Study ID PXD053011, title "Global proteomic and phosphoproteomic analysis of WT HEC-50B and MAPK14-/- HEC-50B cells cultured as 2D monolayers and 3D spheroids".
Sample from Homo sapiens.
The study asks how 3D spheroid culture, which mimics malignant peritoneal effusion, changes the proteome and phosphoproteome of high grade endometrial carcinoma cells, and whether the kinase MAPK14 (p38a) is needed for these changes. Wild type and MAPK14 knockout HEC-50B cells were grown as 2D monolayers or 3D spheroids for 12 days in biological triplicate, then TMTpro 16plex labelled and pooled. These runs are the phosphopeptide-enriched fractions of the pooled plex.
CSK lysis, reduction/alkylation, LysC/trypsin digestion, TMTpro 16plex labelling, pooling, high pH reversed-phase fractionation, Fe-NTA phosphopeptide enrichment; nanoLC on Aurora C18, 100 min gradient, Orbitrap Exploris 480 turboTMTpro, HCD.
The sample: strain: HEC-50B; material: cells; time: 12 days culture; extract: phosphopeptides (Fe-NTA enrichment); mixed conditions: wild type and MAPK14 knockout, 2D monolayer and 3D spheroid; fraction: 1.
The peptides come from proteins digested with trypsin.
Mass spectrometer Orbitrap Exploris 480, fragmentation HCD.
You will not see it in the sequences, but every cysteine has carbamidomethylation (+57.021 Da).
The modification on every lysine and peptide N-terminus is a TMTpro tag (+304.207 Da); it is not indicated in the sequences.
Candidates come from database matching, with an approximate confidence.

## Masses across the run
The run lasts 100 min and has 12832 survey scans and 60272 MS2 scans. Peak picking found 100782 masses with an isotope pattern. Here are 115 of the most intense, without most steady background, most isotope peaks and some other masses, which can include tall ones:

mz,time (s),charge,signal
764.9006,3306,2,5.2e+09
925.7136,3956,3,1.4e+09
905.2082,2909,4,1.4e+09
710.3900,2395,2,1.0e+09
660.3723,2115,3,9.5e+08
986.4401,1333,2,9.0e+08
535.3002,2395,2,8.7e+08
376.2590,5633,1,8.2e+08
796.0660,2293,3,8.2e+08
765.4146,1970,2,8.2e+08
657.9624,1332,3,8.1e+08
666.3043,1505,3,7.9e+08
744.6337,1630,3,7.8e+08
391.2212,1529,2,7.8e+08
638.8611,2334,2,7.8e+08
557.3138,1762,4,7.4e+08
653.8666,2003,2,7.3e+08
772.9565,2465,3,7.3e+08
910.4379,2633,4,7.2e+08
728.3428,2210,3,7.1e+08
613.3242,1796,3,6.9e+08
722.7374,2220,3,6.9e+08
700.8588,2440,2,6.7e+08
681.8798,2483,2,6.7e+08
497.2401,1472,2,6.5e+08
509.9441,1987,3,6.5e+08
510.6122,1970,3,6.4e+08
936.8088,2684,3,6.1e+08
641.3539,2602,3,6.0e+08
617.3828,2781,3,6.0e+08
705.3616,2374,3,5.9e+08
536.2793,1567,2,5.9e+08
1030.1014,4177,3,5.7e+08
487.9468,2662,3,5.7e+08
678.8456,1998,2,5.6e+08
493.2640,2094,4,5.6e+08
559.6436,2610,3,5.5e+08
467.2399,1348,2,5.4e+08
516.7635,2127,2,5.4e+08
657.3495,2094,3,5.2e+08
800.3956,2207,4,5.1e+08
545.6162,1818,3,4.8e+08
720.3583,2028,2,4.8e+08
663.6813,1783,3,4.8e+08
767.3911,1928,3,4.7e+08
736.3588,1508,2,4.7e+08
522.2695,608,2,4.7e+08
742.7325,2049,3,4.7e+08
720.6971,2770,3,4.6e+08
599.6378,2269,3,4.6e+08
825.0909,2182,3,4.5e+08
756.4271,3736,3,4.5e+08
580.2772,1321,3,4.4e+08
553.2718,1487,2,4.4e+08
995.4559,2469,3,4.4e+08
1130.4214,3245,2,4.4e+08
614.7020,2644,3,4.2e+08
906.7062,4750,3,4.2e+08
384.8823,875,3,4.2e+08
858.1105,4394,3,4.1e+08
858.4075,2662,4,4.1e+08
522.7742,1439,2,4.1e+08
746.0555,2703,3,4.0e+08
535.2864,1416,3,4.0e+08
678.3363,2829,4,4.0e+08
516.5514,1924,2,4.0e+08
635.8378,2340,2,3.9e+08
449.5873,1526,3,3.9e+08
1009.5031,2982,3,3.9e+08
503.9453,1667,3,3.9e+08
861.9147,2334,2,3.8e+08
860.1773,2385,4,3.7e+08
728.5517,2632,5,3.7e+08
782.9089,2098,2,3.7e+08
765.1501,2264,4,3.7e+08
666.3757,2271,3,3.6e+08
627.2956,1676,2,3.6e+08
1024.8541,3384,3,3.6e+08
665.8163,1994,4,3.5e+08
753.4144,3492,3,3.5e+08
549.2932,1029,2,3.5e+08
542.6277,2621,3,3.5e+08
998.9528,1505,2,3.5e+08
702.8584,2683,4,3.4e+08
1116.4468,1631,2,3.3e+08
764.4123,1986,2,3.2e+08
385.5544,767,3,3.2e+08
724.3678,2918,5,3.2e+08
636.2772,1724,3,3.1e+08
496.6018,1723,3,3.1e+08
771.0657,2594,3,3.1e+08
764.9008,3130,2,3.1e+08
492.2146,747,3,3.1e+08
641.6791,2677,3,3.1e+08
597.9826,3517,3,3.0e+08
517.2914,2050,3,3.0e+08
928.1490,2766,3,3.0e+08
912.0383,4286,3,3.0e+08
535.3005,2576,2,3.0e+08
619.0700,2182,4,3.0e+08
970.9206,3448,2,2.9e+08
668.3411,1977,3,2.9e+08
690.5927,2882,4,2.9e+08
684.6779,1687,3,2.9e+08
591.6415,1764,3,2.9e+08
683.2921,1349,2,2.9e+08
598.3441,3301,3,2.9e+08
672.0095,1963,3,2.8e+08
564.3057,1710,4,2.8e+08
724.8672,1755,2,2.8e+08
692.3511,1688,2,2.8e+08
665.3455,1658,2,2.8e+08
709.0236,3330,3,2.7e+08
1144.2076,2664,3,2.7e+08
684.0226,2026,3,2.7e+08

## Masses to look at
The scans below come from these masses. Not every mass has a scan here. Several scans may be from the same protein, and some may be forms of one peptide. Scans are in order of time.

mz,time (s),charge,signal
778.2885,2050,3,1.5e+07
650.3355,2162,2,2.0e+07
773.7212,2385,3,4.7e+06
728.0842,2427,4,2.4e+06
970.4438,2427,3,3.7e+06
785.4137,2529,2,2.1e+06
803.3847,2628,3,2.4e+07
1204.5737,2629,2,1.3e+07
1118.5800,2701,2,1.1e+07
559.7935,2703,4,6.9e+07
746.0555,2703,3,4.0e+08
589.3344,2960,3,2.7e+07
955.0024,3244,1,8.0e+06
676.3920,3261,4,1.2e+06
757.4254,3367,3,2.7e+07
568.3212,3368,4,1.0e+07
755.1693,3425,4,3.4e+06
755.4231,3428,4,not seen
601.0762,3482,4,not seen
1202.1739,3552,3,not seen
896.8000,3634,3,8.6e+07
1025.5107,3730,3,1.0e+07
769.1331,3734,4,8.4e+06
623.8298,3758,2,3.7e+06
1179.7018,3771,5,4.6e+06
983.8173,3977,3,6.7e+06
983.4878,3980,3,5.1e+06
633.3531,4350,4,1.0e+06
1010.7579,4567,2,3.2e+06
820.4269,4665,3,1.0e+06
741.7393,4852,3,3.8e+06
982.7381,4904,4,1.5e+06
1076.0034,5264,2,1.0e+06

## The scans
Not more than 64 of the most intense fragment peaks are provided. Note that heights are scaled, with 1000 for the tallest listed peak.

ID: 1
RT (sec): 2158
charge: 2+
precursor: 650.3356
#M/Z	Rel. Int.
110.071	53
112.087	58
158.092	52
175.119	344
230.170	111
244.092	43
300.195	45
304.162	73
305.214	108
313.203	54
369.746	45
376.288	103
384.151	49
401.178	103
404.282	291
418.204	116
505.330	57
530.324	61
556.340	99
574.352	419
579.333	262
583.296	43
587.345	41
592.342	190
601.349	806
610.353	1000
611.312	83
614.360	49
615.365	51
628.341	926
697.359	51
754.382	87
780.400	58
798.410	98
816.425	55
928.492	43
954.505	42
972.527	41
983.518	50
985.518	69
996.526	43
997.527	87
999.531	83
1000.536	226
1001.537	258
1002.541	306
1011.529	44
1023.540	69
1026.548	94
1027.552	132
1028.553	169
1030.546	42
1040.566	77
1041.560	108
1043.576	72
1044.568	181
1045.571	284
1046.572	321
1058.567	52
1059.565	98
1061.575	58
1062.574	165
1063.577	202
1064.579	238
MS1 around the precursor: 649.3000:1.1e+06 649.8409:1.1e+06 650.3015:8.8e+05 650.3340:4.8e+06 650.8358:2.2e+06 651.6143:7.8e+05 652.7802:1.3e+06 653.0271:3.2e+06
Fragment ions: 112.087 is immonium R-17, 158.092 is y(1)-17, 175.119 is y(1), 304.162 is y(2), 305.214 is whole tag, 376.288 is a(1), 401.178 is y(3)-17, 404.282 is b(1), 418.204 is y(3), 505.330 is b(2), 574.352 is b(3)-98, 601.349 is precursor-98^2+, 611.312 is y(5)-17, 628.341 is y(5), 697.359 is y(6)-98, 798.410 is y(7)-98
Putative IDs:
1. VTS[Phospho]PINER, probability 0.99
Source protein: Ankyrin repeat and SAM domain-containing protein 3 (ANKS3, Q6ZW76)

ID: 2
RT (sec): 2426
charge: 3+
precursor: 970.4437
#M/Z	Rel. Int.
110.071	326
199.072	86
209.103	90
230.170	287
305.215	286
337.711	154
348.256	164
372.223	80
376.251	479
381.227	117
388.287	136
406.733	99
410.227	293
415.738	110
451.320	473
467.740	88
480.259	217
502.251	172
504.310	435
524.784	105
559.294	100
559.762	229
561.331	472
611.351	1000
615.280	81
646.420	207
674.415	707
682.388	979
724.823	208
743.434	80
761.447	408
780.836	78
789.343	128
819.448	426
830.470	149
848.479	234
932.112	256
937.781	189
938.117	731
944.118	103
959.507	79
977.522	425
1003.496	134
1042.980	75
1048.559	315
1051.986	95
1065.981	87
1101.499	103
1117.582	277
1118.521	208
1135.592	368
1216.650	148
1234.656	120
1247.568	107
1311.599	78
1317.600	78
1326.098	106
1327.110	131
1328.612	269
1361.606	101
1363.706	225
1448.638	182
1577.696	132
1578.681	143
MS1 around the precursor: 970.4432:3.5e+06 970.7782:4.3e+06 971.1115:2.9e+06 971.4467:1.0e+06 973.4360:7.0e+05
Fragment ions: 110.071 is immonium H, 209.103 is internal-HA, 305.215 is whole tag, 348.256 is a(1), 376.251 is b(1), 410.227 is y(4)^2+, 451.320 is y(1), 467.740 is y(5)^2+, 502.251 is y(6)-98^2+, 504.310 is b(2), 559.762 is y(7)-98^2+, 561.331 is b(3), 611.351 is y(2), 646.420 is a(4), 674.415 is b(4), 682.388 is y(3), 724.823 is y(10)-98^2+, 743.434 is b(5)-18, 761.447 is b(5), 789.343 is y(11)-98^2+, 819.448 is y(4), 830.470 is b(6)-18, 848.479 is b(6), 937.781 is precursor-98^3+, 959.507 is b(7)-18, 977.522 is b(7), 1003.496 is y(6)-98, 1048.559 is b(8), 1117.582 is b(9)-18, 1118.521 is y(7)-98, 1135.592 is b(9), 1216.650 is b(10)-18, 1234.656 is b(10), 1247.568 is y(8)-98, 1361.606 is y(9)-98, 1363.706 is b(11), 1448.638 is y(10)-98, 1577.696 is y(11)-98
Putative IDs:
1. AQGLSSEASVESNEDS[Phospho]DHACK, probability 0.99
Source protein: Ankyrin repeat and SAM domain-containing protein 3 (ANKS3, Q6ZW76)

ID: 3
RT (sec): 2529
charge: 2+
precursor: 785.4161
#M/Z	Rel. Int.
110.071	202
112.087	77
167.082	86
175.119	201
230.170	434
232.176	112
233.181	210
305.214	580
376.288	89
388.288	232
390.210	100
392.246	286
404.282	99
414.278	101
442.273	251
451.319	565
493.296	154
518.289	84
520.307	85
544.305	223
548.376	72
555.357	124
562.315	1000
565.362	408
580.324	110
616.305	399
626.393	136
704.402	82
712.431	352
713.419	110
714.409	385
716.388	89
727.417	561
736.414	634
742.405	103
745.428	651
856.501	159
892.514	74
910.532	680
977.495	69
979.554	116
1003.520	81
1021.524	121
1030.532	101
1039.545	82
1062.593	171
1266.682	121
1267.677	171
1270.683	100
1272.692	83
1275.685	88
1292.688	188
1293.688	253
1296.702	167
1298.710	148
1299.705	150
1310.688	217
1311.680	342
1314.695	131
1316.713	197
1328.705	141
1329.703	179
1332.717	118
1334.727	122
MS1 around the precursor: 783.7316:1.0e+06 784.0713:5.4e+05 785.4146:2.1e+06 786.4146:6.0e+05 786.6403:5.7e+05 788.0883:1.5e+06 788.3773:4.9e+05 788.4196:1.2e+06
Fragment ions: 305.214 is whole tag, 392.246 is b(1), 451.319 is y(1), 493.296 is b(2), 562.315 is b(3)-98, 565.362 is y(2), 712.431 is y(3), 892.514 is y(5)-18, 910.532 is y(5), 979.554 is y(6)-98, 1021.524 is b(7)-98
Putative IDs:
1. STS[Phospho]PTFNK, probability 0.98
Source protein: Fanconi anemia group J protein (BRIP1, Q9BX63)

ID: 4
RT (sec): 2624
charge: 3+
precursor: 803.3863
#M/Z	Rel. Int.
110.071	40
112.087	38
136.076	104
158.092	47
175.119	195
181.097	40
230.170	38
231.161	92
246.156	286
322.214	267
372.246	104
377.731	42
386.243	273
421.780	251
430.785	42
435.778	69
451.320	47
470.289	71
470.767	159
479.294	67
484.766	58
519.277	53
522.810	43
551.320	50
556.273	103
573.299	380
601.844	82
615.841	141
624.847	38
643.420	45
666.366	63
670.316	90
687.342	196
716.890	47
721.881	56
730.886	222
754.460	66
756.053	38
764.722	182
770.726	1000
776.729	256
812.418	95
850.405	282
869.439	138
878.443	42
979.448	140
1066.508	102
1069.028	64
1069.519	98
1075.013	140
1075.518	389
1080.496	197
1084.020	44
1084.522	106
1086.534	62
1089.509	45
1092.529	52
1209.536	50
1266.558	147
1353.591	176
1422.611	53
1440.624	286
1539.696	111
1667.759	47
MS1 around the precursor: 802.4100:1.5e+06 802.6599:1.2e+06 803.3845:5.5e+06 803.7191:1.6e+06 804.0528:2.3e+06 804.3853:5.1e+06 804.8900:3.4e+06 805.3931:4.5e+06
Fragment ions: 112.087 is immonium R-17, 136.076 is immonium Y, 158.092 is y(1)-17, 175.119 is y(1), 231.161 is b(1)^2+, 246.156 is y(2), 322.214 is b(3)-98^2+, 386.243 is b(4)-98^2+, 435.778 is b(5)-98^2+, 479.294 is b(6)-98^2+, 484.766 is b(5)^2+, 519.277 is b(6)-18^2+, 522.810 is b(7)-98^2+, 551.320 is b(8)-98^2+, 556.273 is y(5)-17, 573.299 is y(5), 615.841 is b(9)-98^2+, 643.420 is b(3)-98, 666.366 is b(10)-98^2+, 670.316 is y(6)-17, 687.342 is y(6), 730.886 is b(11)-98^2+, 770.726 is precursor-98^3+, 812.418 is b(12)-98^2+, 850.405 is y(7), 979.448 is y(8), 1080.496 is y(9), 1209.536 is y(10), 1266.558 is y(11), 1353.591 is y(12), 1422.611 is y(13)-18, 1440.624 is y(13), 1539.696 is y(14), 1667.759 is y(15)
Putative IDs:
1. RIS[Phospho]QVSSGETEYNPTEAR, probability 0.99
Source protein: Neurobeachin-like protein 2 (NBEAL2, Q6ZNJ1)

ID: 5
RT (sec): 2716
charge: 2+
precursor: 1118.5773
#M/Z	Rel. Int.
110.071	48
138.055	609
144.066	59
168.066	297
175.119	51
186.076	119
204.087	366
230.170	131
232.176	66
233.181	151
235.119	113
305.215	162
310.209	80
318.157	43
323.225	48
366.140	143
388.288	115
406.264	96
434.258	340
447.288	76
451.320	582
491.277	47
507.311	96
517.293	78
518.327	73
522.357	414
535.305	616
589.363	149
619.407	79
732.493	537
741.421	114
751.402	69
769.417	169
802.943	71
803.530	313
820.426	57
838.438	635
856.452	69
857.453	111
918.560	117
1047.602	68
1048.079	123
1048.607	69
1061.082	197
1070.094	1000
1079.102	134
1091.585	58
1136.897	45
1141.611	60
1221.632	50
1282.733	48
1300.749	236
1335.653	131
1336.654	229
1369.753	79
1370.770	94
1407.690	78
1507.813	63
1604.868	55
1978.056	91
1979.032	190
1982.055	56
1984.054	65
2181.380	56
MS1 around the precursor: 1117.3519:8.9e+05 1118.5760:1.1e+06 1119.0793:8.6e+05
Fragment ions: 110.071 is immonium H, 235.119 is internal-PH, 305.215 is whole tag, 406.264 is a(1), 434.258 is b(1), 451.320 is y(1), 507.311 is a(2), 517.293 is b(2)-18, 522.357 is y(2), 535.305 is b(2), 732.493 is y(4), 741.421 is a(4), 751.402 is b(4)-18, 769.417 is b(4), 803.530 is y(5), 838.438 is b(5)-98, 918.560 is y(6), 1047.602 is y(7), 1048.607 is y(7) iso1, 1091.585 is b(8)-98, 1282.733 is y(10)-18, 1300.749 is y(10), 1335.653 is b(10)-98
Putative IDs:
1. ETPHS[Phospho]PGVEDAPIAK, probability 0.99
Source protein: LIM domain and actin-binding protein 1 (LIMA1, Q9UHB6)

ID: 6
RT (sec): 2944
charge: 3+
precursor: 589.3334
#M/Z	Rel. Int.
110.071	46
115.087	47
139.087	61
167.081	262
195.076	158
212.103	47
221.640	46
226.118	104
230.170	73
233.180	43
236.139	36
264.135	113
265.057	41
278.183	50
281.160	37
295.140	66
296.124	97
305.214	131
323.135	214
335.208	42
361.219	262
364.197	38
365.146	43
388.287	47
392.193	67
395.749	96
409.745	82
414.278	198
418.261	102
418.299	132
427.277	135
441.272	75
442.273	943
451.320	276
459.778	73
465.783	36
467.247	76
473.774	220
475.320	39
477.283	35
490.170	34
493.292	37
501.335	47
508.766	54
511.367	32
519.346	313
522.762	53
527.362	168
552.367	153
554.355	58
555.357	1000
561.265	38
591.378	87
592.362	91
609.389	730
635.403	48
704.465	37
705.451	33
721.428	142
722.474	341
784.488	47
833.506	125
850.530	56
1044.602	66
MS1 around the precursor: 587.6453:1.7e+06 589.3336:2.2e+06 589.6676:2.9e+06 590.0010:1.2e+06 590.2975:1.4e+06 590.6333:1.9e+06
Fragment ions: 110.071 is immonium H, 221.640 is b(1)^2+, 226.118 is internal-PQ, 265.057 is internal-PS[Phospho], 278.183 is b(2)^2+, 305.214 is whole tag, 361.219 is b(4)-98^2+, 409.745 is b(5)-98^2+, 414.278 is a(1), 442.273 is b(1), 451.320 is y(1), 465.783 is y(6)-17^2+, 473.774 is b(6)-98^2+, 490.170 is internal-PS[Phospho]PQ, 522.762 is b(6)^2+, 527.362 is a(2), 552.367 is y(2), 555.357 is b(2), 591.378 is y(3)-18, 592.362 is y(3)-17, 609.389 is y(3), 704.465 is y(4)-18, 705.451 is y(4)-17, 721.428 is b(4)-98, 722.474 is y(4), 833.506 is y(5)-17, 850.530 is y(5)
Putative IDs:
1. HLPS[Phospho]PQLGTK, probability 0.99
Source protein: Pleckstrin homology domain-containing family A member 4 (PLEKHA4, Q9H4M7)

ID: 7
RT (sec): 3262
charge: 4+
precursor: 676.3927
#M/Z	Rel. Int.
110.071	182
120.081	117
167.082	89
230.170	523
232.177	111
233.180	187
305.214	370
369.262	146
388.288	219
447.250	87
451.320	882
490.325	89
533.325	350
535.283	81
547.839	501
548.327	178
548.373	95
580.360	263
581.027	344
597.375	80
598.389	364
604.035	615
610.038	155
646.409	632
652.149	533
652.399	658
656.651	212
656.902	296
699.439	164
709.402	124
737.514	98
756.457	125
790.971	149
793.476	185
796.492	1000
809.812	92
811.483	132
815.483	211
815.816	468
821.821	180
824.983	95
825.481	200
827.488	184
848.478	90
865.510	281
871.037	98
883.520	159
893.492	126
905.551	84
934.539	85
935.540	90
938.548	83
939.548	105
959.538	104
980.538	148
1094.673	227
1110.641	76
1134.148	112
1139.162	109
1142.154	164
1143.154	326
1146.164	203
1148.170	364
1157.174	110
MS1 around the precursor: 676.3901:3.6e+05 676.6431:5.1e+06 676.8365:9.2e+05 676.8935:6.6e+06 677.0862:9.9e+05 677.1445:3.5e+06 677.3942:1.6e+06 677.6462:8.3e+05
Fragment ions: 120.081 is immonium F, 305.214 is whole tag, 369.262 is b(1)^2+, 451.320 is y(1), 490.325 is b(3)^2+, 547.839 is b(4)^2+, 597.375 is b(5)^2+, 598.389 is y(2), 699.439 is y(3), 737.514 is b(1), 796.492 is y(4), 865.510 is y(5)-98, 934.539 is y(11)-98^2+, 1094.673 is b(4)
Putative IDs:
1. KLEDVKNS[Phospho]PTFK, probability 0.90
Source protein: Tumor protein D52 (TPD52, P55327)

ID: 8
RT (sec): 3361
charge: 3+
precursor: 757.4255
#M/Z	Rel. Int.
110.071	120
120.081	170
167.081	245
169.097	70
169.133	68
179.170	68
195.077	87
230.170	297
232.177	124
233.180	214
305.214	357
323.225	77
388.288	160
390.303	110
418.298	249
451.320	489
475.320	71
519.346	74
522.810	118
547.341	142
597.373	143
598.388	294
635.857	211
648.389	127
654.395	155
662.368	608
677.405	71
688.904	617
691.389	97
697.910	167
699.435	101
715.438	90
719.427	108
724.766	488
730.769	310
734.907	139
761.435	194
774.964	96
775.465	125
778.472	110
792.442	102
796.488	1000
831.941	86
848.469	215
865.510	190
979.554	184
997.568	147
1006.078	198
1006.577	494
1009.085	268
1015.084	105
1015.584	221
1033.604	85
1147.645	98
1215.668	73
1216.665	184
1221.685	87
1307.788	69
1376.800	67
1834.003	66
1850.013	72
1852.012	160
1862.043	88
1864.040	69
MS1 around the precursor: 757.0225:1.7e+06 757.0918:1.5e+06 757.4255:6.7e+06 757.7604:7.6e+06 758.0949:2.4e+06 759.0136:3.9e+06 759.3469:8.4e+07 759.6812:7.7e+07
Against scan 7, this peptide measures about 432.29 Da lighter. Recurring here: scan 7's y(1), y(2), y(3) and y(4).
Fragment ions: 120.081 is immonium F, 305.214 is whole tag, 390.303 is a(1), 418.298 is b(1), 451.320 is y(1), 519.346 is a(2), 547.341 is b(2), 597.373 is b(5)^2+, 598.388 is y(2), 654.395 is b(6)^2+, 662.368 is b(3), 688.904 is b(7)-98^2+, 699.435 is y(3), 724.766 is precursor-98^3+, 761.435 is b(4), 778.472 is y(4)-18, 796.488 is y(4), 865.510 is y(5)-98, 979.554 is y(6)-98, 1307.788 is b(6), 1376.800 is b(7)-98
Putative IDs:
1. LEDVKNS[Phospho]PTFK, probability 0.99
Source protein: Tumor protein D52 (TPD52, P55327)

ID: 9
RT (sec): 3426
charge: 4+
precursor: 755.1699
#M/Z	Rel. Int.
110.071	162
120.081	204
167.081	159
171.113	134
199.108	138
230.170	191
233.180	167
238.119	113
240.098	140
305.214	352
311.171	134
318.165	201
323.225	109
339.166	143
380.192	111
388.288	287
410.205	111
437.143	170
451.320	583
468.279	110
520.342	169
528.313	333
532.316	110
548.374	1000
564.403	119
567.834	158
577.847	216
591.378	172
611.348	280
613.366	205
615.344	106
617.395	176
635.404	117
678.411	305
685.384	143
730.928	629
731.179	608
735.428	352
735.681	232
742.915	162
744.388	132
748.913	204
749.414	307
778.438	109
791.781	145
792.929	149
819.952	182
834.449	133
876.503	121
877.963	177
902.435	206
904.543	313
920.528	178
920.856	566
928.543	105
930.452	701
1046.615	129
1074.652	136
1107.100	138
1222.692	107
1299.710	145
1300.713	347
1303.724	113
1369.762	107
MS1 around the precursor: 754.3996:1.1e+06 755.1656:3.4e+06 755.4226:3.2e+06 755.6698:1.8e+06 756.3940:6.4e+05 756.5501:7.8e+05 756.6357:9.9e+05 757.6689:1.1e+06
Fragment ions: 120.081 is immonium F, 305.214 is whole tag, 451.320 is y(1), 532.316 is b(7)^2+, 548.374 is y(2), 567.834 is b(8)^2+, 611.348 is b(9)^2+, 617.395 is y(3)-18, 635.404 is y(3), 748.913 is b(11)^2+, 749.414 is b(11)^2+ iso1
Putative IDs:
1. SRPFTVAASFQSTS[Phospho]VKSPK, probability 0.35
2. SRPFTVAASFQSTSVKS[Phospho]PK, probability 0.20
3. SRPFTVAASFQS[Phospho]TSVKSPK, probability 0.20
4. SRPFTVAASFQST[Phospho]SVKSPK, probability 0.15
Source protein: LIM domain and actin-binding protein 1 (LIMA1, Q9UHB6)

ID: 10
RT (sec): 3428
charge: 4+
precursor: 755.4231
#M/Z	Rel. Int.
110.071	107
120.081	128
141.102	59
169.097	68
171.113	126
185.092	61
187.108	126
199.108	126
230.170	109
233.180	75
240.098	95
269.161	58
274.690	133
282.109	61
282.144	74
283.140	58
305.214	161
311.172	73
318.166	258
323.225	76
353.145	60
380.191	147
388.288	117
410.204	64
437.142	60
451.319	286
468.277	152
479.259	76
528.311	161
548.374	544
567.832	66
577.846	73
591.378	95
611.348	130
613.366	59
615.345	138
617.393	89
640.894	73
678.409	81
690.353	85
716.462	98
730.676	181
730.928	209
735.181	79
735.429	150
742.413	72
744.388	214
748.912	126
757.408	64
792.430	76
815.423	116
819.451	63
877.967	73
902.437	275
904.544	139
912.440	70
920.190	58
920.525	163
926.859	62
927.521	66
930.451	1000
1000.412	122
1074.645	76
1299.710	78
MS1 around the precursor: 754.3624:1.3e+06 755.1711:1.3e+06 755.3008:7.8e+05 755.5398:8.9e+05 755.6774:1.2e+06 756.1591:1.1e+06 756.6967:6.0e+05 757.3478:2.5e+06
Fragment ions: 120.081 is immonium F, 274.690 is y(2)^2+, 305.214 is whole tag, 451.319 is y(1), 548.374 is y(2), 567.832 is b(8)^2+, 611.348 is b(9)^2+, 617.393 is y(3)-98, 730.676 is precursor-98^4+, 730.928 is precursor-98^4+ iso1, 748.912 is b(11)^2+, 792.430 is b(12)^2+
Putative IDs:
1. SRPFTVAASFQSTSVKS[Phospho]PK selected as M+1, probability 0.80
2. something else, probability 0.20
Source protein: LIM domain and actin-binding protein 1 (LIMA1, Q9UHB6), if the peptide is right

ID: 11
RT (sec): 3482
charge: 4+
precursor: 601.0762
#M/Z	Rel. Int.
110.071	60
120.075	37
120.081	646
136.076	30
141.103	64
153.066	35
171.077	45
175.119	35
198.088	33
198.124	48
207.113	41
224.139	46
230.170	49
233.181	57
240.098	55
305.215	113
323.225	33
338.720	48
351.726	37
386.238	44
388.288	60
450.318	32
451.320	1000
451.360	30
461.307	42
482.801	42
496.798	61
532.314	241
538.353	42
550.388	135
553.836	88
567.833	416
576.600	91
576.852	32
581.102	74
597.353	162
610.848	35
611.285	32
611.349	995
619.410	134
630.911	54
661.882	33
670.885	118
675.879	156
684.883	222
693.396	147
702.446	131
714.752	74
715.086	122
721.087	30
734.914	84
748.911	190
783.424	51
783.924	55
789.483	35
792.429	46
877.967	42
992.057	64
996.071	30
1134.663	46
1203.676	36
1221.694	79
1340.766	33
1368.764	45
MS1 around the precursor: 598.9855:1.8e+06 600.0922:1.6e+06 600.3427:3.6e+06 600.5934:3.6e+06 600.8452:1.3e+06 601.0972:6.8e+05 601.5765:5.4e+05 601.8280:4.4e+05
Fragment ions: 120.081 is immonium F, 305.215 is whole tag, 451.320 is y(1), 496.798 is b(6)^2+, 532.314 is b(7)^2+, 550.388 is y(2), 567.833 is b(8)^2+, 611.349 is b(9)^2+, 619.410 is y(3)-98, 675.879 is b(10)-18^2+, 684.883 is b(10)^2+, 748.911 is b(11)^2+, 783.424 is b(12)-18^2+, 783.924 is b(12)-18^2+ iso1, 792.429 is b(12)^2+, 1134.663 is b(8), 1203.676 is b(9)-18, 1221.694 is b(9), 1340.766 is a(10), 1368.764 is b(10)
Putative IDs:
1. SRPFTVAASFQSTS[Phospho]VK, probability 0.90
2. SRPFTVAASFQS[Phospho]TSVK, probability 0.05
Source protein: LIM domain and actin-binding protein 1 (LIMA1, Q9UHB6)

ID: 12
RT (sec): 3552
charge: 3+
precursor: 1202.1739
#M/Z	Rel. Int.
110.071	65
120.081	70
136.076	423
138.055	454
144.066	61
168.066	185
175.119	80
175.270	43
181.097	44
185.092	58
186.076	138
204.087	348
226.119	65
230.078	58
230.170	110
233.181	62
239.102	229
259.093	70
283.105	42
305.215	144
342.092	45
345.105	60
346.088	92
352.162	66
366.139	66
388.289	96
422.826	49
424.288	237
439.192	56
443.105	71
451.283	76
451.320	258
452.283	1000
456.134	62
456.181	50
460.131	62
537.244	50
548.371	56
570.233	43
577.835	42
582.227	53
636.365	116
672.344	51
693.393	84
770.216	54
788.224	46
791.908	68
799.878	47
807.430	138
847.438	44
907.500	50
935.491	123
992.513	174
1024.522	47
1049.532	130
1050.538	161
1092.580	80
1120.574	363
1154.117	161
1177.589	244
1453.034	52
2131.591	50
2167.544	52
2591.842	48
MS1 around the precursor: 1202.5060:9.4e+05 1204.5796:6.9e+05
Fragment ions: 120.081 is immonium F, 136.076 is immonium Y, 185.092 is internal-PS, 226.119 is internal-AGP, 230.078 is internal-DN, 239.102 is y(2), 305.215 is whole tag, 345.105 is internal-DND, 346.088 is internal-DDD, 424.288 is a(1), 452.283 is b(1), 460.131 is internal-DNDD, 636.365 is b(3), 693.393 is b(4), 807.430 is b(5), 907.500 is a(6), 935.491 is b(6), 992.513 is b(7), 1049.532 is b(8), 1050.538 is b(8) iso1, 1092.580 is a(9), 1120.574 is b(9), 1177.589 is b(10)
Putative IDs:
1. FPSGNQGGAGPS[Phospho]QGSGGGTGGSVYTEDNDDDLYG, probability 0.35
2. FPSGNQGGAGPSQGSGGGTGGS[Phospho]VYTEDNDDDLYG, probability 0.20
3. FPSGNQGGAGPSQGS[Phospho]GGGTGGSVYTEDNDDDLYG, probability 0.10
4. FPSGNQGGAGPSQGSGGGT[Phospho]GGSVYTEDNDDDLYG, probability 0.10
5. something else, probability 0.25
Source protein: Transitional endoplasmic reticulum ATPase (VCP, P55072), if the peptide is right

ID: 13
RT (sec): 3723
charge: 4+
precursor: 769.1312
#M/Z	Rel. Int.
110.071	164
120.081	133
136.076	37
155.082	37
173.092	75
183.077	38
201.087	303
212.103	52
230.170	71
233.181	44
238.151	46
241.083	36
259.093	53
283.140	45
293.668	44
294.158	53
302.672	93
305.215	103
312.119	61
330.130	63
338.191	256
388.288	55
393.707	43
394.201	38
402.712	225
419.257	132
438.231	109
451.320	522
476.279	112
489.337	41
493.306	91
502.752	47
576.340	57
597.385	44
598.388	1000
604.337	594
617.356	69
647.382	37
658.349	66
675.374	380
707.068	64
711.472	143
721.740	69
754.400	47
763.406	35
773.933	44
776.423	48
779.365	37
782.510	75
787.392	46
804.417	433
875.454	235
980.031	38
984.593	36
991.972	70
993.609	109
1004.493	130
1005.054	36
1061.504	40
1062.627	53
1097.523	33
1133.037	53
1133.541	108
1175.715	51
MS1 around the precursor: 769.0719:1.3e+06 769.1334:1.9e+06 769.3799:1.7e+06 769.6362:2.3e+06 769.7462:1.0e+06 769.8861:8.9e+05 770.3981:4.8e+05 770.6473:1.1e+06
Fragment ions: 110.071 is immonium H, 120.081 is immonium F, 155.082 is internal-AT-18, 173.092 is internal-AT, 183.077 is internal-AE-18, 201.087 is internal-AE, 212.103 is internal-PN, 241.083 is internal-EE-18, 259.093 is internal-EE, 283.140 is internal-PNA, 305.215 is whole tag, 312.119 is internal-EAE-18, 330.130 is internal-EAE, 419.257 is b(1), 451.320 is y(1), 476.279 is b(2), 576.340 is a(3), 598.388 is y(2), 604.337 is b(3), 647.382 is a(4), 658.349 is b(4)-17, 675.374 is b(4), 711.472 is y(3), 776.423 is a(5), 782.510 is y(4), 787.392 is b(5)-17, 804.417 is b(5), 875.454 is b(6), 991.972 is b(16)-98^2+, 993.609 is y(6), 1004.493 is b(7), 1062.627 is y(7)-98, 1097.523 is b(18)-98^2+, 1133.037 is b(19)-98^2+, 1133.541 is b(8), 1175.715 is y(8)-98
Putative IDs:
1. NGQAEAEEATEQTHIS[Phospho]PNAIFK, probability 0.98
Source protein: Transcription factor SOX-9 (SOX9, P48436)

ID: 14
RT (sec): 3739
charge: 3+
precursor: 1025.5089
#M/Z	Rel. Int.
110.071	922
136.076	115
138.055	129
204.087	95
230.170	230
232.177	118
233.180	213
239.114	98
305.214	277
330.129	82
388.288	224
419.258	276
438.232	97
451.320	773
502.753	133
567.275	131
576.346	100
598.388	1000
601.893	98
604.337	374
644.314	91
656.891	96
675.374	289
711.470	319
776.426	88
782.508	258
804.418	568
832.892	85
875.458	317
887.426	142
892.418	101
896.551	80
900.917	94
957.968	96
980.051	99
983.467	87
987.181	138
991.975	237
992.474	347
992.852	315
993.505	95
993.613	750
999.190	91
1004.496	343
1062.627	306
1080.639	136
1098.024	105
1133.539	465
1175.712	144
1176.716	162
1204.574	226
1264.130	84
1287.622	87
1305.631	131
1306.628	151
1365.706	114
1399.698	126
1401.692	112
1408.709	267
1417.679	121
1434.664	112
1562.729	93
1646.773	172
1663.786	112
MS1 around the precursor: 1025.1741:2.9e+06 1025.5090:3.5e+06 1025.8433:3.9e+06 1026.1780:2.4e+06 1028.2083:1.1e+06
Fragment ions: 110.071 is immonium H, 239.114 is internal-TH, 305.214 is whole tag, 330.129 is internal-EAE, 419.258 is b(1), 451.320 is y(1), 576.346 is a(3), 598.388 is y(2), 604.337 is b(3), 656.891 is y(9)-98^2+, 675.374 is b(4), 711.470 is y(3), 776.426 is a(5), 782.508 is y(4), 804.418 is b(5), 875.458 is b(6), 896.551 is y(5), 900.917 is b(14)^2+, 991.975 is b(16)-98^2+, 992.474 is b(16)-98^2+ iso1, 993.613 is y(6), 1004.496 is b(7), 1062.627 is y(7)-98, 1133.539 is b(8), 1175.712 is y(8)-98, 1176.716 is y(8)-98 iso1, 1204.574 is b(9), 1287.622 is b(10)-18, 1305.631 is b(10), 1306.628 is b(10) iso1, 1434.664 is b(11), 1562.729 is b(12), 1663.786 is b(13)
Putative IDs:
1. NGQAEAEEATEQTHIS[Phospho]PNAIFK selected as M+1, probability 0.99
Source protein: Transcription factor SOX-9 (SOX9, P48436)

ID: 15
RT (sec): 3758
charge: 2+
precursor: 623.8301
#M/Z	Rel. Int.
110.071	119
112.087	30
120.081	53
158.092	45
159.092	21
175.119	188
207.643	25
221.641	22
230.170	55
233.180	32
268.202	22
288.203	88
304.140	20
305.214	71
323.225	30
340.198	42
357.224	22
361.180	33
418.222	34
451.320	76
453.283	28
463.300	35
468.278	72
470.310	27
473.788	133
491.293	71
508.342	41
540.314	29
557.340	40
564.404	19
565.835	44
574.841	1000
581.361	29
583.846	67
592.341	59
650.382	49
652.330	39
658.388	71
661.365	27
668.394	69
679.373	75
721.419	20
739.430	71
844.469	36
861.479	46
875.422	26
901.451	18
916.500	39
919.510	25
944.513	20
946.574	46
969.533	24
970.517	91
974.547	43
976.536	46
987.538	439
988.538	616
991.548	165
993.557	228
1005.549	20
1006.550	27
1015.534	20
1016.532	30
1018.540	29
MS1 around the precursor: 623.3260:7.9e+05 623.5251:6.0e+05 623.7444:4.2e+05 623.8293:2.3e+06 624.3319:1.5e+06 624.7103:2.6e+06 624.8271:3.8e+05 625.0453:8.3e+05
Fragment ions: 112.087 is immonium R-17, 158.092 is y(1)-17, 159.092 is immonium W, 175.119 is y(1), 288.203 is y(2), 305.214 is whole tag, 357.224 is y(3)-98, 463.300 is a(1), 470.310 is y(4)-98, 491.293 is b(1), 557.340 is y(5)-98, 574.841 is precursor-98^2+, 592.341 is b(2), 658.388 is y(6)-98, 661.365 is b(3)-18, 679.373 is b(3), 861.479 is b(5)-98
Putative IDs:
1. WTSLS[Phospho]LR, probability 0.99
Source protein: LIM domain and actin-binding protein 1 (LIMA1, Q9UHB6)

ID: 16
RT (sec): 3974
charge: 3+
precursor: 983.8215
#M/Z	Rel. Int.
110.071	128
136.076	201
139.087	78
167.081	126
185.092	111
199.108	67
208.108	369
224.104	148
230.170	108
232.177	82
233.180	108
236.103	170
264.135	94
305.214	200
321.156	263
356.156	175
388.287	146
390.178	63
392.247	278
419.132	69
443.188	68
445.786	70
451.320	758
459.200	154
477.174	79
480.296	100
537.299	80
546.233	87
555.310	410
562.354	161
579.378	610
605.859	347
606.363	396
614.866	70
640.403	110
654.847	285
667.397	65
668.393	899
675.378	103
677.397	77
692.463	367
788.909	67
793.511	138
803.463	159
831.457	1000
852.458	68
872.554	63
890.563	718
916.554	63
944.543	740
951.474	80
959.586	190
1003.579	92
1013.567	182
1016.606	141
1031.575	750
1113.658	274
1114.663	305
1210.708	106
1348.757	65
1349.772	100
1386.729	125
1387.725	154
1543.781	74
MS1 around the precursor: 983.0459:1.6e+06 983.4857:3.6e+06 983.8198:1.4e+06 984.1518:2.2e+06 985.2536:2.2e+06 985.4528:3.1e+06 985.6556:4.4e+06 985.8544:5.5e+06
Fragment ions: 136.076 is immonium Y, 167.081 is internal-SP-18, 185.092 is internal-SP, 199.108 is internal-PT, 305.214 is whole tag, 356.156 is internal-PSGN, 392.247 is b(1), 419.132 is internal-S[Phospho]PPG, 443.188 is internal-PSGNS, 445.786 is y(5)^2+, 451.320 is y(1), 480.296 is y(6)-98^2+, 537.299 is b(2)-18, 555.310 is b(2), 562.354 is y(2)-17, 579.378 is y(2), 605.859 is y(9)-98^2+, 606.363 is y(9)-98^2+ iso1, 640.403 is a(3), 654.847 is y(9)^2+, 668.393 is b(3), 692.463 is y(3), 793.511 is y(4), 803.463 is a(4), 831.457 is b(4), 872.554 is y(5)-18, 890.563 is y(5), 944.543 is b(5), 959.586 is y(6)-98, 1003.579 is a(6), 1013.567 is b(6)-18, 1016.606 is y(7)-98, 1031.575 is b(6), 1113.658 is y(8)-98, 1114.663 is y(8)-98 iso1, 1210.708 is y(9)-98, 1386.729 is b(10), 1387.725 is b(10) iso1
Putative IDs:
1. SYLYLSPSGNSS[Phospho]PPGS[Phospho]PTLQK selected as M+1, probability 0.85
2. SYLYLSPSGNS[Phospho]SPPGS[Phospho]PTLQK selected as M+1, probability 0.10
Source protein: Tumor protein D52 (TPD52, P55327)

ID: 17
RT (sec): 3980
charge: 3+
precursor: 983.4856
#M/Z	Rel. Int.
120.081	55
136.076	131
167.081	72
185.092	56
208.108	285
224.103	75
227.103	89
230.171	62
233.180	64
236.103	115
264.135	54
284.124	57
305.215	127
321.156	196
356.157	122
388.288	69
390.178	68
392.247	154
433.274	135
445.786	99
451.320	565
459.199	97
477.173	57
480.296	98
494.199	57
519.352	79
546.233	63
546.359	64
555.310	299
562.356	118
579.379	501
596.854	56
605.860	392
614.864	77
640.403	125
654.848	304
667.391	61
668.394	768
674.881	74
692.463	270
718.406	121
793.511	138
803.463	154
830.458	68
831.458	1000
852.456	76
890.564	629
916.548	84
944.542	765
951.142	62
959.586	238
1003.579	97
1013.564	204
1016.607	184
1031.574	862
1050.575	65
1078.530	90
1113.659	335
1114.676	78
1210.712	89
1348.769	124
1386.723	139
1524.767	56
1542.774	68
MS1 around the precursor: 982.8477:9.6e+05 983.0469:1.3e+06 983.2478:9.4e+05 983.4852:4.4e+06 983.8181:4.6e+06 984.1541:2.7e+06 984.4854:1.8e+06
Fragment ions: 136.076 is immonium Y, 167.081 is internal-SP-18, 185.092 is internal-SP, 305.215 is whole tag, 356.157 is internal-PSGN, 392.247 is b(1), 445.786 is y(5)^2+, 451.320 is y(1), 480.296 is y(6)-98^2+, 555.310 is b(2), 562.356 is y(2)-17, 579.379 is y(2), 605.860 is y(9)-98^2+, 640.403 is a(3), 654.848 is y(9)^2+, 668.394 is b(3), 692.463 is y(3), 793.511 is y(4), 803.463 is a(4), 831.458 is b(4), 890.564 is y(5), 916.548 is a(5), 944.542 is b(5), 959.586 is y(6)-98, 1003.579 is a(6), 1013.564 is b(6)-18, 1016.607 is y(7)-98, 1031.574 is b(6), 1113.659 is y(8)-98, 1210.712 is y(9)-98, 1386.723 is b(10), 1542.774 is b(12)-98
Putative IDs:
1. SYLYLSPSGNSS[Phospho]PPGS[Phospho]PTLQK, probability 0.80
2. SYLYLSPSGNS[Phospho]SPPGS[Phospho]PTLQK, probability 0.15
Source protein: Tumor protein D52 (TPD52, P55327)

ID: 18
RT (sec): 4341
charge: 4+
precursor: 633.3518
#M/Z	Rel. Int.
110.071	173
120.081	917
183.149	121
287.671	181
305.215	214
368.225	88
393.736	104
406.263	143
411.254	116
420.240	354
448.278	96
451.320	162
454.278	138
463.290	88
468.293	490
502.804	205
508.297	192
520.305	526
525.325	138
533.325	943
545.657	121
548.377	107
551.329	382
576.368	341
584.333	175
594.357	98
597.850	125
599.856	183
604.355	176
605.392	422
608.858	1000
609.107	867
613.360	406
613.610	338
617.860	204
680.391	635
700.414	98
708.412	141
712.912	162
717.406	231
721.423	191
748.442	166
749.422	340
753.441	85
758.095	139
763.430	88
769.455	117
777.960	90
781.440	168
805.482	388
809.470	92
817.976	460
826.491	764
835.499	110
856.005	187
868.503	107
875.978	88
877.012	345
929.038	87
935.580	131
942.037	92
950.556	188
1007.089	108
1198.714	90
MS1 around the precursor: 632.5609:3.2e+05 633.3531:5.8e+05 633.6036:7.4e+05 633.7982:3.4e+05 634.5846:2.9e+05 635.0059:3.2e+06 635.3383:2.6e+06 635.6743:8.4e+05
Fragment ions: 120.081 is immonium F, 305.215 is whole tag, 420.240 is b(1), 454.278 is internal-PLSR, 468.293 is y(8)^2+, 502.804 is y(9)-98^2+, 508.297 is y(4)-17, 525.325 is y(4), 533.325 is b(2), 551.329 is y(10)-98^2+, 599.856 is y(11)-98^2+, 608.858 is precursor-98^4+, 609.107 is precursor-98^4+ iso1, 617.860 is b(8)^2+, 680.391 is b(3), 708.412 is y(6)-17, 721.423 is y(13)-98^2+, 749.422 is b(11)-98^2+, 753.441 is a(4), 763.430 is b(4)-18, 777.960 is y(14)-98^2+, 781.440 is b(4), 826.491 is y(15)-98^2+, 877.012 is y(16)-98^2+, 935.580 is y(8), 950.556 is y(17)-98^2+, 1007.089 is y(18)-98^2+, 1198.714 is y(11)-98
Putative IDs:
1. DLFTPLSRPPS[Phospho]PLSLPRPR, probability 0.95
Source protein: Pleckstrin homology domain-containing family A member 4 (PLEKHA4, Q9H4M7)

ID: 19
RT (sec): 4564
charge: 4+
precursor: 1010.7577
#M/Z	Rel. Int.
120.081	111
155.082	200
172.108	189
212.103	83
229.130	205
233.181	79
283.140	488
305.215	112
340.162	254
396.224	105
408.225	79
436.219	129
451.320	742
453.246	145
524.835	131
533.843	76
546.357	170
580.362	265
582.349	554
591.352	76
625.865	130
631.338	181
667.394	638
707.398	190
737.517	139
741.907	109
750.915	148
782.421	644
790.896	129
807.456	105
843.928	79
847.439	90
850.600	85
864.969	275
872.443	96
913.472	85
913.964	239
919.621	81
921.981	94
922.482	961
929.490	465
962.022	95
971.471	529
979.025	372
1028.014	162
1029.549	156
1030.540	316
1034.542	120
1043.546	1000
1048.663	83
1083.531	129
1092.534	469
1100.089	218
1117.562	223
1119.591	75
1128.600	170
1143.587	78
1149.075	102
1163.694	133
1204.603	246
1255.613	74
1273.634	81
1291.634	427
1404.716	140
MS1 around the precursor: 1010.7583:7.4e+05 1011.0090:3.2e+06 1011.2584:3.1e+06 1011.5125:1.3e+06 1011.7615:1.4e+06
Fragment ions: 120.081 is immonium F, 155.082 is internal-GP, 212.103 is internal-GPG, 283.140 is internal-PGQ, 305.215 is whole tag, 340.162 is internal-GPGQ, 396.224 is internal-PGQL, 451.320 is y(1), 524.835 is b(4)-18^2+, 533.843 is b(4)^2+, 580.362 is y(2), 582.349 is b(5)-18^2+, 591.352 is b(5)^2+, 625.865 is b(6)-98^2+, 667.394 is y(3), 707.398 is b(7)-98^2+, 737.517 is b(1), 750.915 is b(8)-98^2+, 782.421 is y(4), 790.896 is b(8)-18^2+, 807.456 is b(9)-98^2+, 843.928 is y(13)^2+, 847.439 is b(9)-18^2+, 850.600 is b(2), 864.969 is b(10)-98^2+, 872.443 is y(14)^2+, 913.964 is b(10)^2+, 919.621 is b(3)-18, 922.482 is b(11)-98^2+, 929.490 is y(5), 971.471 is b(11)^2+, 979.025 is b(12)-98^2+, 1028.014 is b(12)^2+, 1030.540 is y(6), 1043.546 is b(13)-98^2+, 1048.663 is b(4)-18, 1083.531 is b(13)-18^2+, 1092.534 is b(13)^2+, 1100.089 is b(14)-98^2+, 1117.562 is y(7), 1128.600 is b(15)-98^2+, 1149.075 is b(14)^2+, 1163.694 is b(5)-18, 1204.603 is y(8), 1273.634 is y(9)-18, 1291.634 is y(9), 1404.716 is y(10)
Putative IDs:
1. KISEN[Deamidated]S[Phospho]YSLDDLEIGPGQLSSSTFDSEK, probability 0.90
Source protein: LIM domain and actin-binding protein 1 (LIMA1, Q9UHB6)

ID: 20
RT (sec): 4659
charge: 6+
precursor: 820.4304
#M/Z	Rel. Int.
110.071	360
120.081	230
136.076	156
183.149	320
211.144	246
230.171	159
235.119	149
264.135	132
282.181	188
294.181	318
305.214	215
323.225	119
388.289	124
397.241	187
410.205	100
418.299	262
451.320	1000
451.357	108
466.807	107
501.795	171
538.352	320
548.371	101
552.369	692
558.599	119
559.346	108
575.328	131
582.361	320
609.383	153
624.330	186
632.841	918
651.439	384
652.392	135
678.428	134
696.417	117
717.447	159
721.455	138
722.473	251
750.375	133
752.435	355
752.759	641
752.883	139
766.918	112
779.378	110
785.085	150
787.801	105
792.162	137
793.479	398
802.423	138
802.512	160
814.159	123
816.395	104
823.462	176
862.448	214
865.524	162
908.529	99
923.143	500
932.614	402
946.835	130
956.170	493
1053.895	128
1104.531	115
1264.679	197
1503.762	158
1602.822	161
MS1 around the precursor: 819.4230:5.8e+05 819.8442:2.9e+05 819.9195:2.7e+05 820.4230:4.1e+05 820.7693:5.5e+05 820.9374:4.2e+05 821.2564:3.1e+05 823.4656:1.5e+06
Fragment ions: 110.071 is immonium H, 120.081 is immonium F, 282.181 is internal-PLA, 305.214 is whole tag, 418.299 is b(1), 451.320 is y(1), 466.807 is y(6)^2+, 501.795 is b(6)^2+, 552.369 is y(2), 575.328 is b(7)^2+, 624.330 is b(8)-17^2+, 632.841 is b(8)^2+, 651.439 is y(3), 722.473 is y(4), 862.448 is b(12)-17^2+, 865.524 is b(5), 932.614 is y(6), 1264.679 is b(8)
Putative IDs:
1. LVPNHHFDPHLEAS[Phospho]ALRDN[Deamidated]LGEVPLTPTEEASLPLAVTK, probability 0.30
2. LVPNHHFDPHLEASALRDNLGEVPLT[Phospho]PTEEASLPLAVTK selected as M+1, probability 0.25
3. LVPNHHFDPHLEAS[Phospho]ALRDNLGEVPLTPTEEASLPLAVTK selected as M+1, probability 0.15
4. LVPNHHFDPHLEASALRDNLGEVPLTPTEEAS[Phospho]LPLAVTK selected as M+1, probability 0.15
5. something else, probability 0.15
Source protein: Neurobeachin-like protein 2 (NBEAL2, Q6ZNJ1)

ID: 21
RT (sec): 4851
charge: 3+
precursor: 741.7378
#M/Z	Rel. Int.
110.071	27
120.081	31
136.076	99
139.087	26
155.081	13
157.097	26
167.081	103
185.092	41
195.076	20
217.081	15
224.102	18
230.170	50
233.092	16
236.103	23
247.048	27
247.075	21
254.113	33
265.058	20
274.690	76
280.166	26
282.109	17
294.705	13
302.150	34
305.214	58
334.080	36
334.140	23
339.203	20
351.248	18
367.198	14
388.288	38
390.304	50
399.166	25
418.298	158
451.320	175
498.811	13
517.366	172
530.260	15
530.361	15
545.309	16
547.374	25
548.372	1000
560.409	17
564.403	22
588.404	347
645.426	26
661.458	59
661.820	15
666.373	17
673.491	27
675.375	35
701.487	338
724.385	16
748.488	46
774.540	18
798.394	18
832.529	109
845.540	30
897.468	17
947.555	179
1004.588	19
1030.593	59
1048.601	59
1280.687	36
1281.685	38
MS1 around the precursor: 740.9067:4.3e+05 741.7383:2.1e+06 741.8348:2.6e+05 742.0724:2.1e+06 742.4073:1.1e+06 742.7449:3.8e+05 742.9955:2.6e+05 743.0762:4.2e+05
Fragment ions: 136.076 is immonium Y, 157.097 is internal-PS-28, 167.081 is internal-PS-18, 185.092 is internal-PS, 217.081 is internal-DT, 247.048 is internal-S[Phospho]P-18, 247.075 is internal-MD, 265.058 is internal-S[Phospho]P, 274.690 is y(2)^2+, 305.214 is whole tag, 390.304 is a(1), 418.298 is b(1), 451.320 is y(1), 517.366 is b(2), 530.361 is y(2)-18, 548.372 is y(2), 560.409 is a(3), 588.404 is b(3), 661.458 is y(3), 673.491 is a(4), 701.487 is b(4), 748.488 is y(4), 832.529 is b(5), 845.540 is y(5), 947.555 is b(6), 1030.593 is b(7)-18, 1048.601 is b(7), 1280.687 is b(9)-98, 1281.685 is b(9)-98 iso1
Putative IDs:
1. IVALMDTYS[Phospho]PSLPK, probability 0.98
Source protein: Ankyrin repeat and SAM domain-containing protein 3 (ANKS3, Q6ZW76)

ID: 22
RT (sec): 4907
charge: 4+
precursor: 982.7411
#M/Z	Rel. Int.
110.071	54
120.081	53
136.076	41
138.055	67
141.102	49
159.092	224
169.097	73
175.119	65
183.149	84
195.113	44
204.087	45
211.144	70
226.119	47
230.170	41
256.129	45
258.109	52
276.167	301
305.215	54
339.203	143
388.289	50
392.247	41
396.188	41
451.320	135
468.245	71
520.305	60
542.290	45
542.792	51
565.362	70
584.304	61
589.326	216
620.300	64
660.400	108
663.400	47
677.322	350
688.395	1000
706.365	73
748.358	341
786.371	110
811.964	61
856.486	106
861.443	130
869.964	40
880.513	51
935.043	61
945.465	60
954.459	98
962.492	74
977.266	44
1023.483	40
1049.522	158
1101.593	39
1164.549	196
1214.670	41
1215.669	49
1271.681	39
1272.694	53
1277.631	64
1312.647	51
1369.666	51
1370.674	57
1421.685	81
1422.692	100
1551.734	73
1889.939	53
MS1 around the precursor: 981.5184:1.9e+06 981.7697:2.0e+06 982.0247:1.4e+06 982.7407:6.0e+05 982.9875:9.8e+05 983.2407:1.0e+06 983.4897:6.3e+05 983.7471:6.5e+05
Fragment ions: 141.102 is internal-PA-28, 159.092 is immonium W, 169.097 is internal-PA, 175.119 is y(1), 183.149 is internal-PL-28, 211.144 is internal-PL, 256.129 is internal-PAS, 258.109 is internal-QE, 276.167 is y(2), 305.215 is whole tag, 339.203 is internal-PLQ, 392.247 is b(1), 468.245 is internal-PLQE, 520.305 is b(2), 589.326 is b(3)-98, 620.300 is y(5), 677.322 is y(6), 688.395 is b(4)-98, 748.358 is y(7), 786.371 is b(4), 856.486 is b(6)-98, 861.443 is y(8), 945.465 is y(9)-17, 954.459 is b(6), 962.492 is y(9), 1023.483 is b(7)-18, 1049.522 is y(10), 1101.593 is b(9)-98, 1164.549 is y(11), 1214.670 is b(10)-98, 1215.669 is b(10)-98 iso1, 1271.681 is b(11)-98, 1272.694 is b(11)-98 iso1, 1277.631 is y(12), 1312.647 is b(10), 1369.666 is b(11), 1370.674 is b(11) iso1, 1421.685 is y(14), 1422.692 is y(14) iso1
Putative IDs:
1. SQS[Phospho]VPASTGLGWGSGLVAPLQEGSIDSTLAGTQDTR, probability 0.99
Source protein: Neurobeachin-like protein 2 (NBEAL2, Q6ZNJ1)

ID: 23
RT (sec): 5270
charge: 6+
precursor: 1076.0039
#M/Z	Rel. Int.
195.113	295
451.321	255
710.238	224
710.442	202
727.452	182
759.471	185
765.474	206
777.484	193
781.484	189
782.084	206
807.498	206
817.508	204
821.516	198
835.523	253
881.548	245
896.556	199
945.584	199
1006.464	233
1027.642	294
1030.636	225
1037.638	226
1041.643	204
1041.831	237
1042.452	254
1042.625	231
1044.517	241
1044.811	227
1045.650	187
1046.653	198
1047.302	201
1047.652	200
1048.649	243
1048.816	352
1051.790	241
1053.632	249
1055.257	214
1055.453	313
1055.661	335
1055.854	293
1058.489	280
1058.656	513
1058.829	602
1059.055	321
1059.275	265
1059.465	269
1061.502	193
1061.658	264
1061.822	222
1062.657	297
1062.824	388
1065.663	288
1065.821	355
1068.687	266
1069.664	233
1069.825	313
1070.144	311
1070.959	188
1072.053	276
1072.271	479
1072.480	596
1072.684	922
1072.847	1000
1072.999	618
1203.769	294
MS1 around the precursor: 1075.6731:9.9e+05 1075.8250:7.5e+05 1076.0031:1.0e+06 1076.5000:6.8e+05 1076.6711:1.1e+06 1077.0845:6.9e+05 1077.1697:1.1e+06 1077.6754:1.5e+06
Fragment ions: -
Putative IDs: none found

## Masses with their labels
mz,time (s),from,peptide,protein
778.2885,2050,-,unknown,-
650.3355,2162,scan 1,VTS[Phospho]PINER,ANKS3
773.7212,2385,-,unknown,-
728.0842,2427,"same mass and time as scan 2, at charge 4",AQGLSSEASVESNEDS[Phospho]DHACK,ANKS3
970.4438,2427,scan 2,AQGLSSEASVESNEDS[Phospho]DHACK,ANKS3
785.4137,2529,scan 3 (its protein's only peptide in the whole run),STS[Phospho]PTFNK,BRIP1 (rests on one peptide)
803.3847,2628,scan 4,RIS[Phospho]QVSSGETEYNPTEAR,NBEAL2
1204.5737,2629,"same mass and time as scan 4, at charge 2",RIS[Phospho]QVSSGETEYNPTEAR,NBEAL2
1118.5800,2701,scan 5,ETPHS[Phospho]PGVEDAPIAK,LIMA1
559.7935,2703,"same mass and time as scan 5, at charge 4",ETPHS[Phospho]PGVEDAPIAK,LIMA1
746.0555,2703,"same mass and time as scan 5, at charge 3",ETPHS[Phospho]PGVEDAPIAK,LIMA1
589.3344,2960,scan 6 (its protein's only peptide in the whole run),HLPS[Phospho]PQLGTK,PLEKHA4 (rests on one peptide)
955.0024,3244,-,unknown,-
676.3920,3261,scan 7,KLEDVKNS[Phospho]PTFK,TPD52
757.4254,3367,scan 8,LEDVKNS[Phospho]PTFK,TPD52
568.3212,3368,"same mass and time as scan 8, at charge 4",LEDVKNS[Phospho]PTFK,TPD52
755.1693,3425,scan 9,SRPFTVAASFQSTS[Phospho]VKSPK (site uncertain),LIMA1
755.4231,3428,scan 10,SRPFTVAASFQSTSVKS[Phospho]PK selected as M+1 (uncertain),"LIMA1, if the peptide is right"
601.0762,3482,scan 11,SRPFTVAASFQSTS[Phospho]VK (site uncertain),LIMA1
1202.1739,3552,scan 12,FPSGNQGGAGPS[Phospho]QGSGGGTGGSVYTEDNDDDLYG (only a guess),"VCP, if the peptide is right"
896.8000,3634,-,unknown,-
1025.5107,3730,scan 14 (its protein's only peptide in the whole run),NGQAEAEEATEQTHIS[Phospho]PNAIFK selected as M+1,SOX9 (rests on one peptide)
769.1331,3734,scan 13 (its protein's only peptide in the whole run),NGQAEAEEATEQTHIS[Phospho]PNAIFK,SOX9 (rests on one peptide)
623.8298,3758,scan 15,WTSLS[Phospho]LR,LIMA1
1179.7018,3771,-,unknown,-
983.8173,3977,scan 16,SYLYLSPSGNSS[Phospho]PPGS[Phospho]PTLQK selected as M+1 (site uncertain),TPD52
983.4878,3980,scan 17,SYLYLSPSGNSS[Phospho]PPGS[Phospho]PTLQK (site uncertain),TPD52
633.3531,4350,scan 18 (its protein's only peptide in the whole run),DLFTPLSRPPS[Phospho]PLSLPRPR,PLEKHA4 (rests on one peptide)
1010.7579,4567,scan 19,KISEN[Deamidated]S[Phospho]YSLDDLEIGPGQLSSSTFDSEK,LIMA1
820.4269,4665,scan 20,LVPNHHFDPHLEAS[Phospho]ALRDN[Deamidated]LGEVPLTPTEEASLPLAVTK (modification uncertain),NBEAL2
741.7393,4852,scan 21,IVALMDTYS[Phospho]PSLPK,ANKS3
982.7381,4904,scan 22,SQS[Phospho]VPASTGLGWGSGLVAPLQEGSIDSTLAGTQDTR,NBEAL2
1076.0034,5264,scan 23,unknown,-

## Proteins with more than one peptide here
- Scans 1, 2 and 21: 3 peptides of Ankyrin repeat and SAM domain-containing protein 3 (ANKS3, Q6ZW76). These scans cover residues 217-230, 318-325 and 360-380 of its 656 residues.
- Scans 4, 20 and 22: 3 peptides of Neurobeachin-like protein 2 (NBEAL2, Q6ZNJ1). These scans cover residues 757-792, 1842-1880 and 2737-2754 of its 2754 residues.
- Scans 5, 9, 11, 15 and 19: 5 peptides of LIM domain and actin-binding protein 1 (LIMA1, Q9UHB6). These scans cover residues 11-17, 223-250, 486-500 and 588-606 of its 759 residues. Scan 10 may belong here too.
- Scans 6 and 18: 2 peptides of Pleckstrin homology domain-containing family A member 4 (PLEKHA4, Q9H4M7). These scans cover residues 231-249 and 572-581 of its 779 residues.
- Scans 7, 8, 16 and 17: 3 peptides of Tumor protein D52 (TPD52, P55327). These scans cover residues 25-45 and 164-175 of its 224 residues.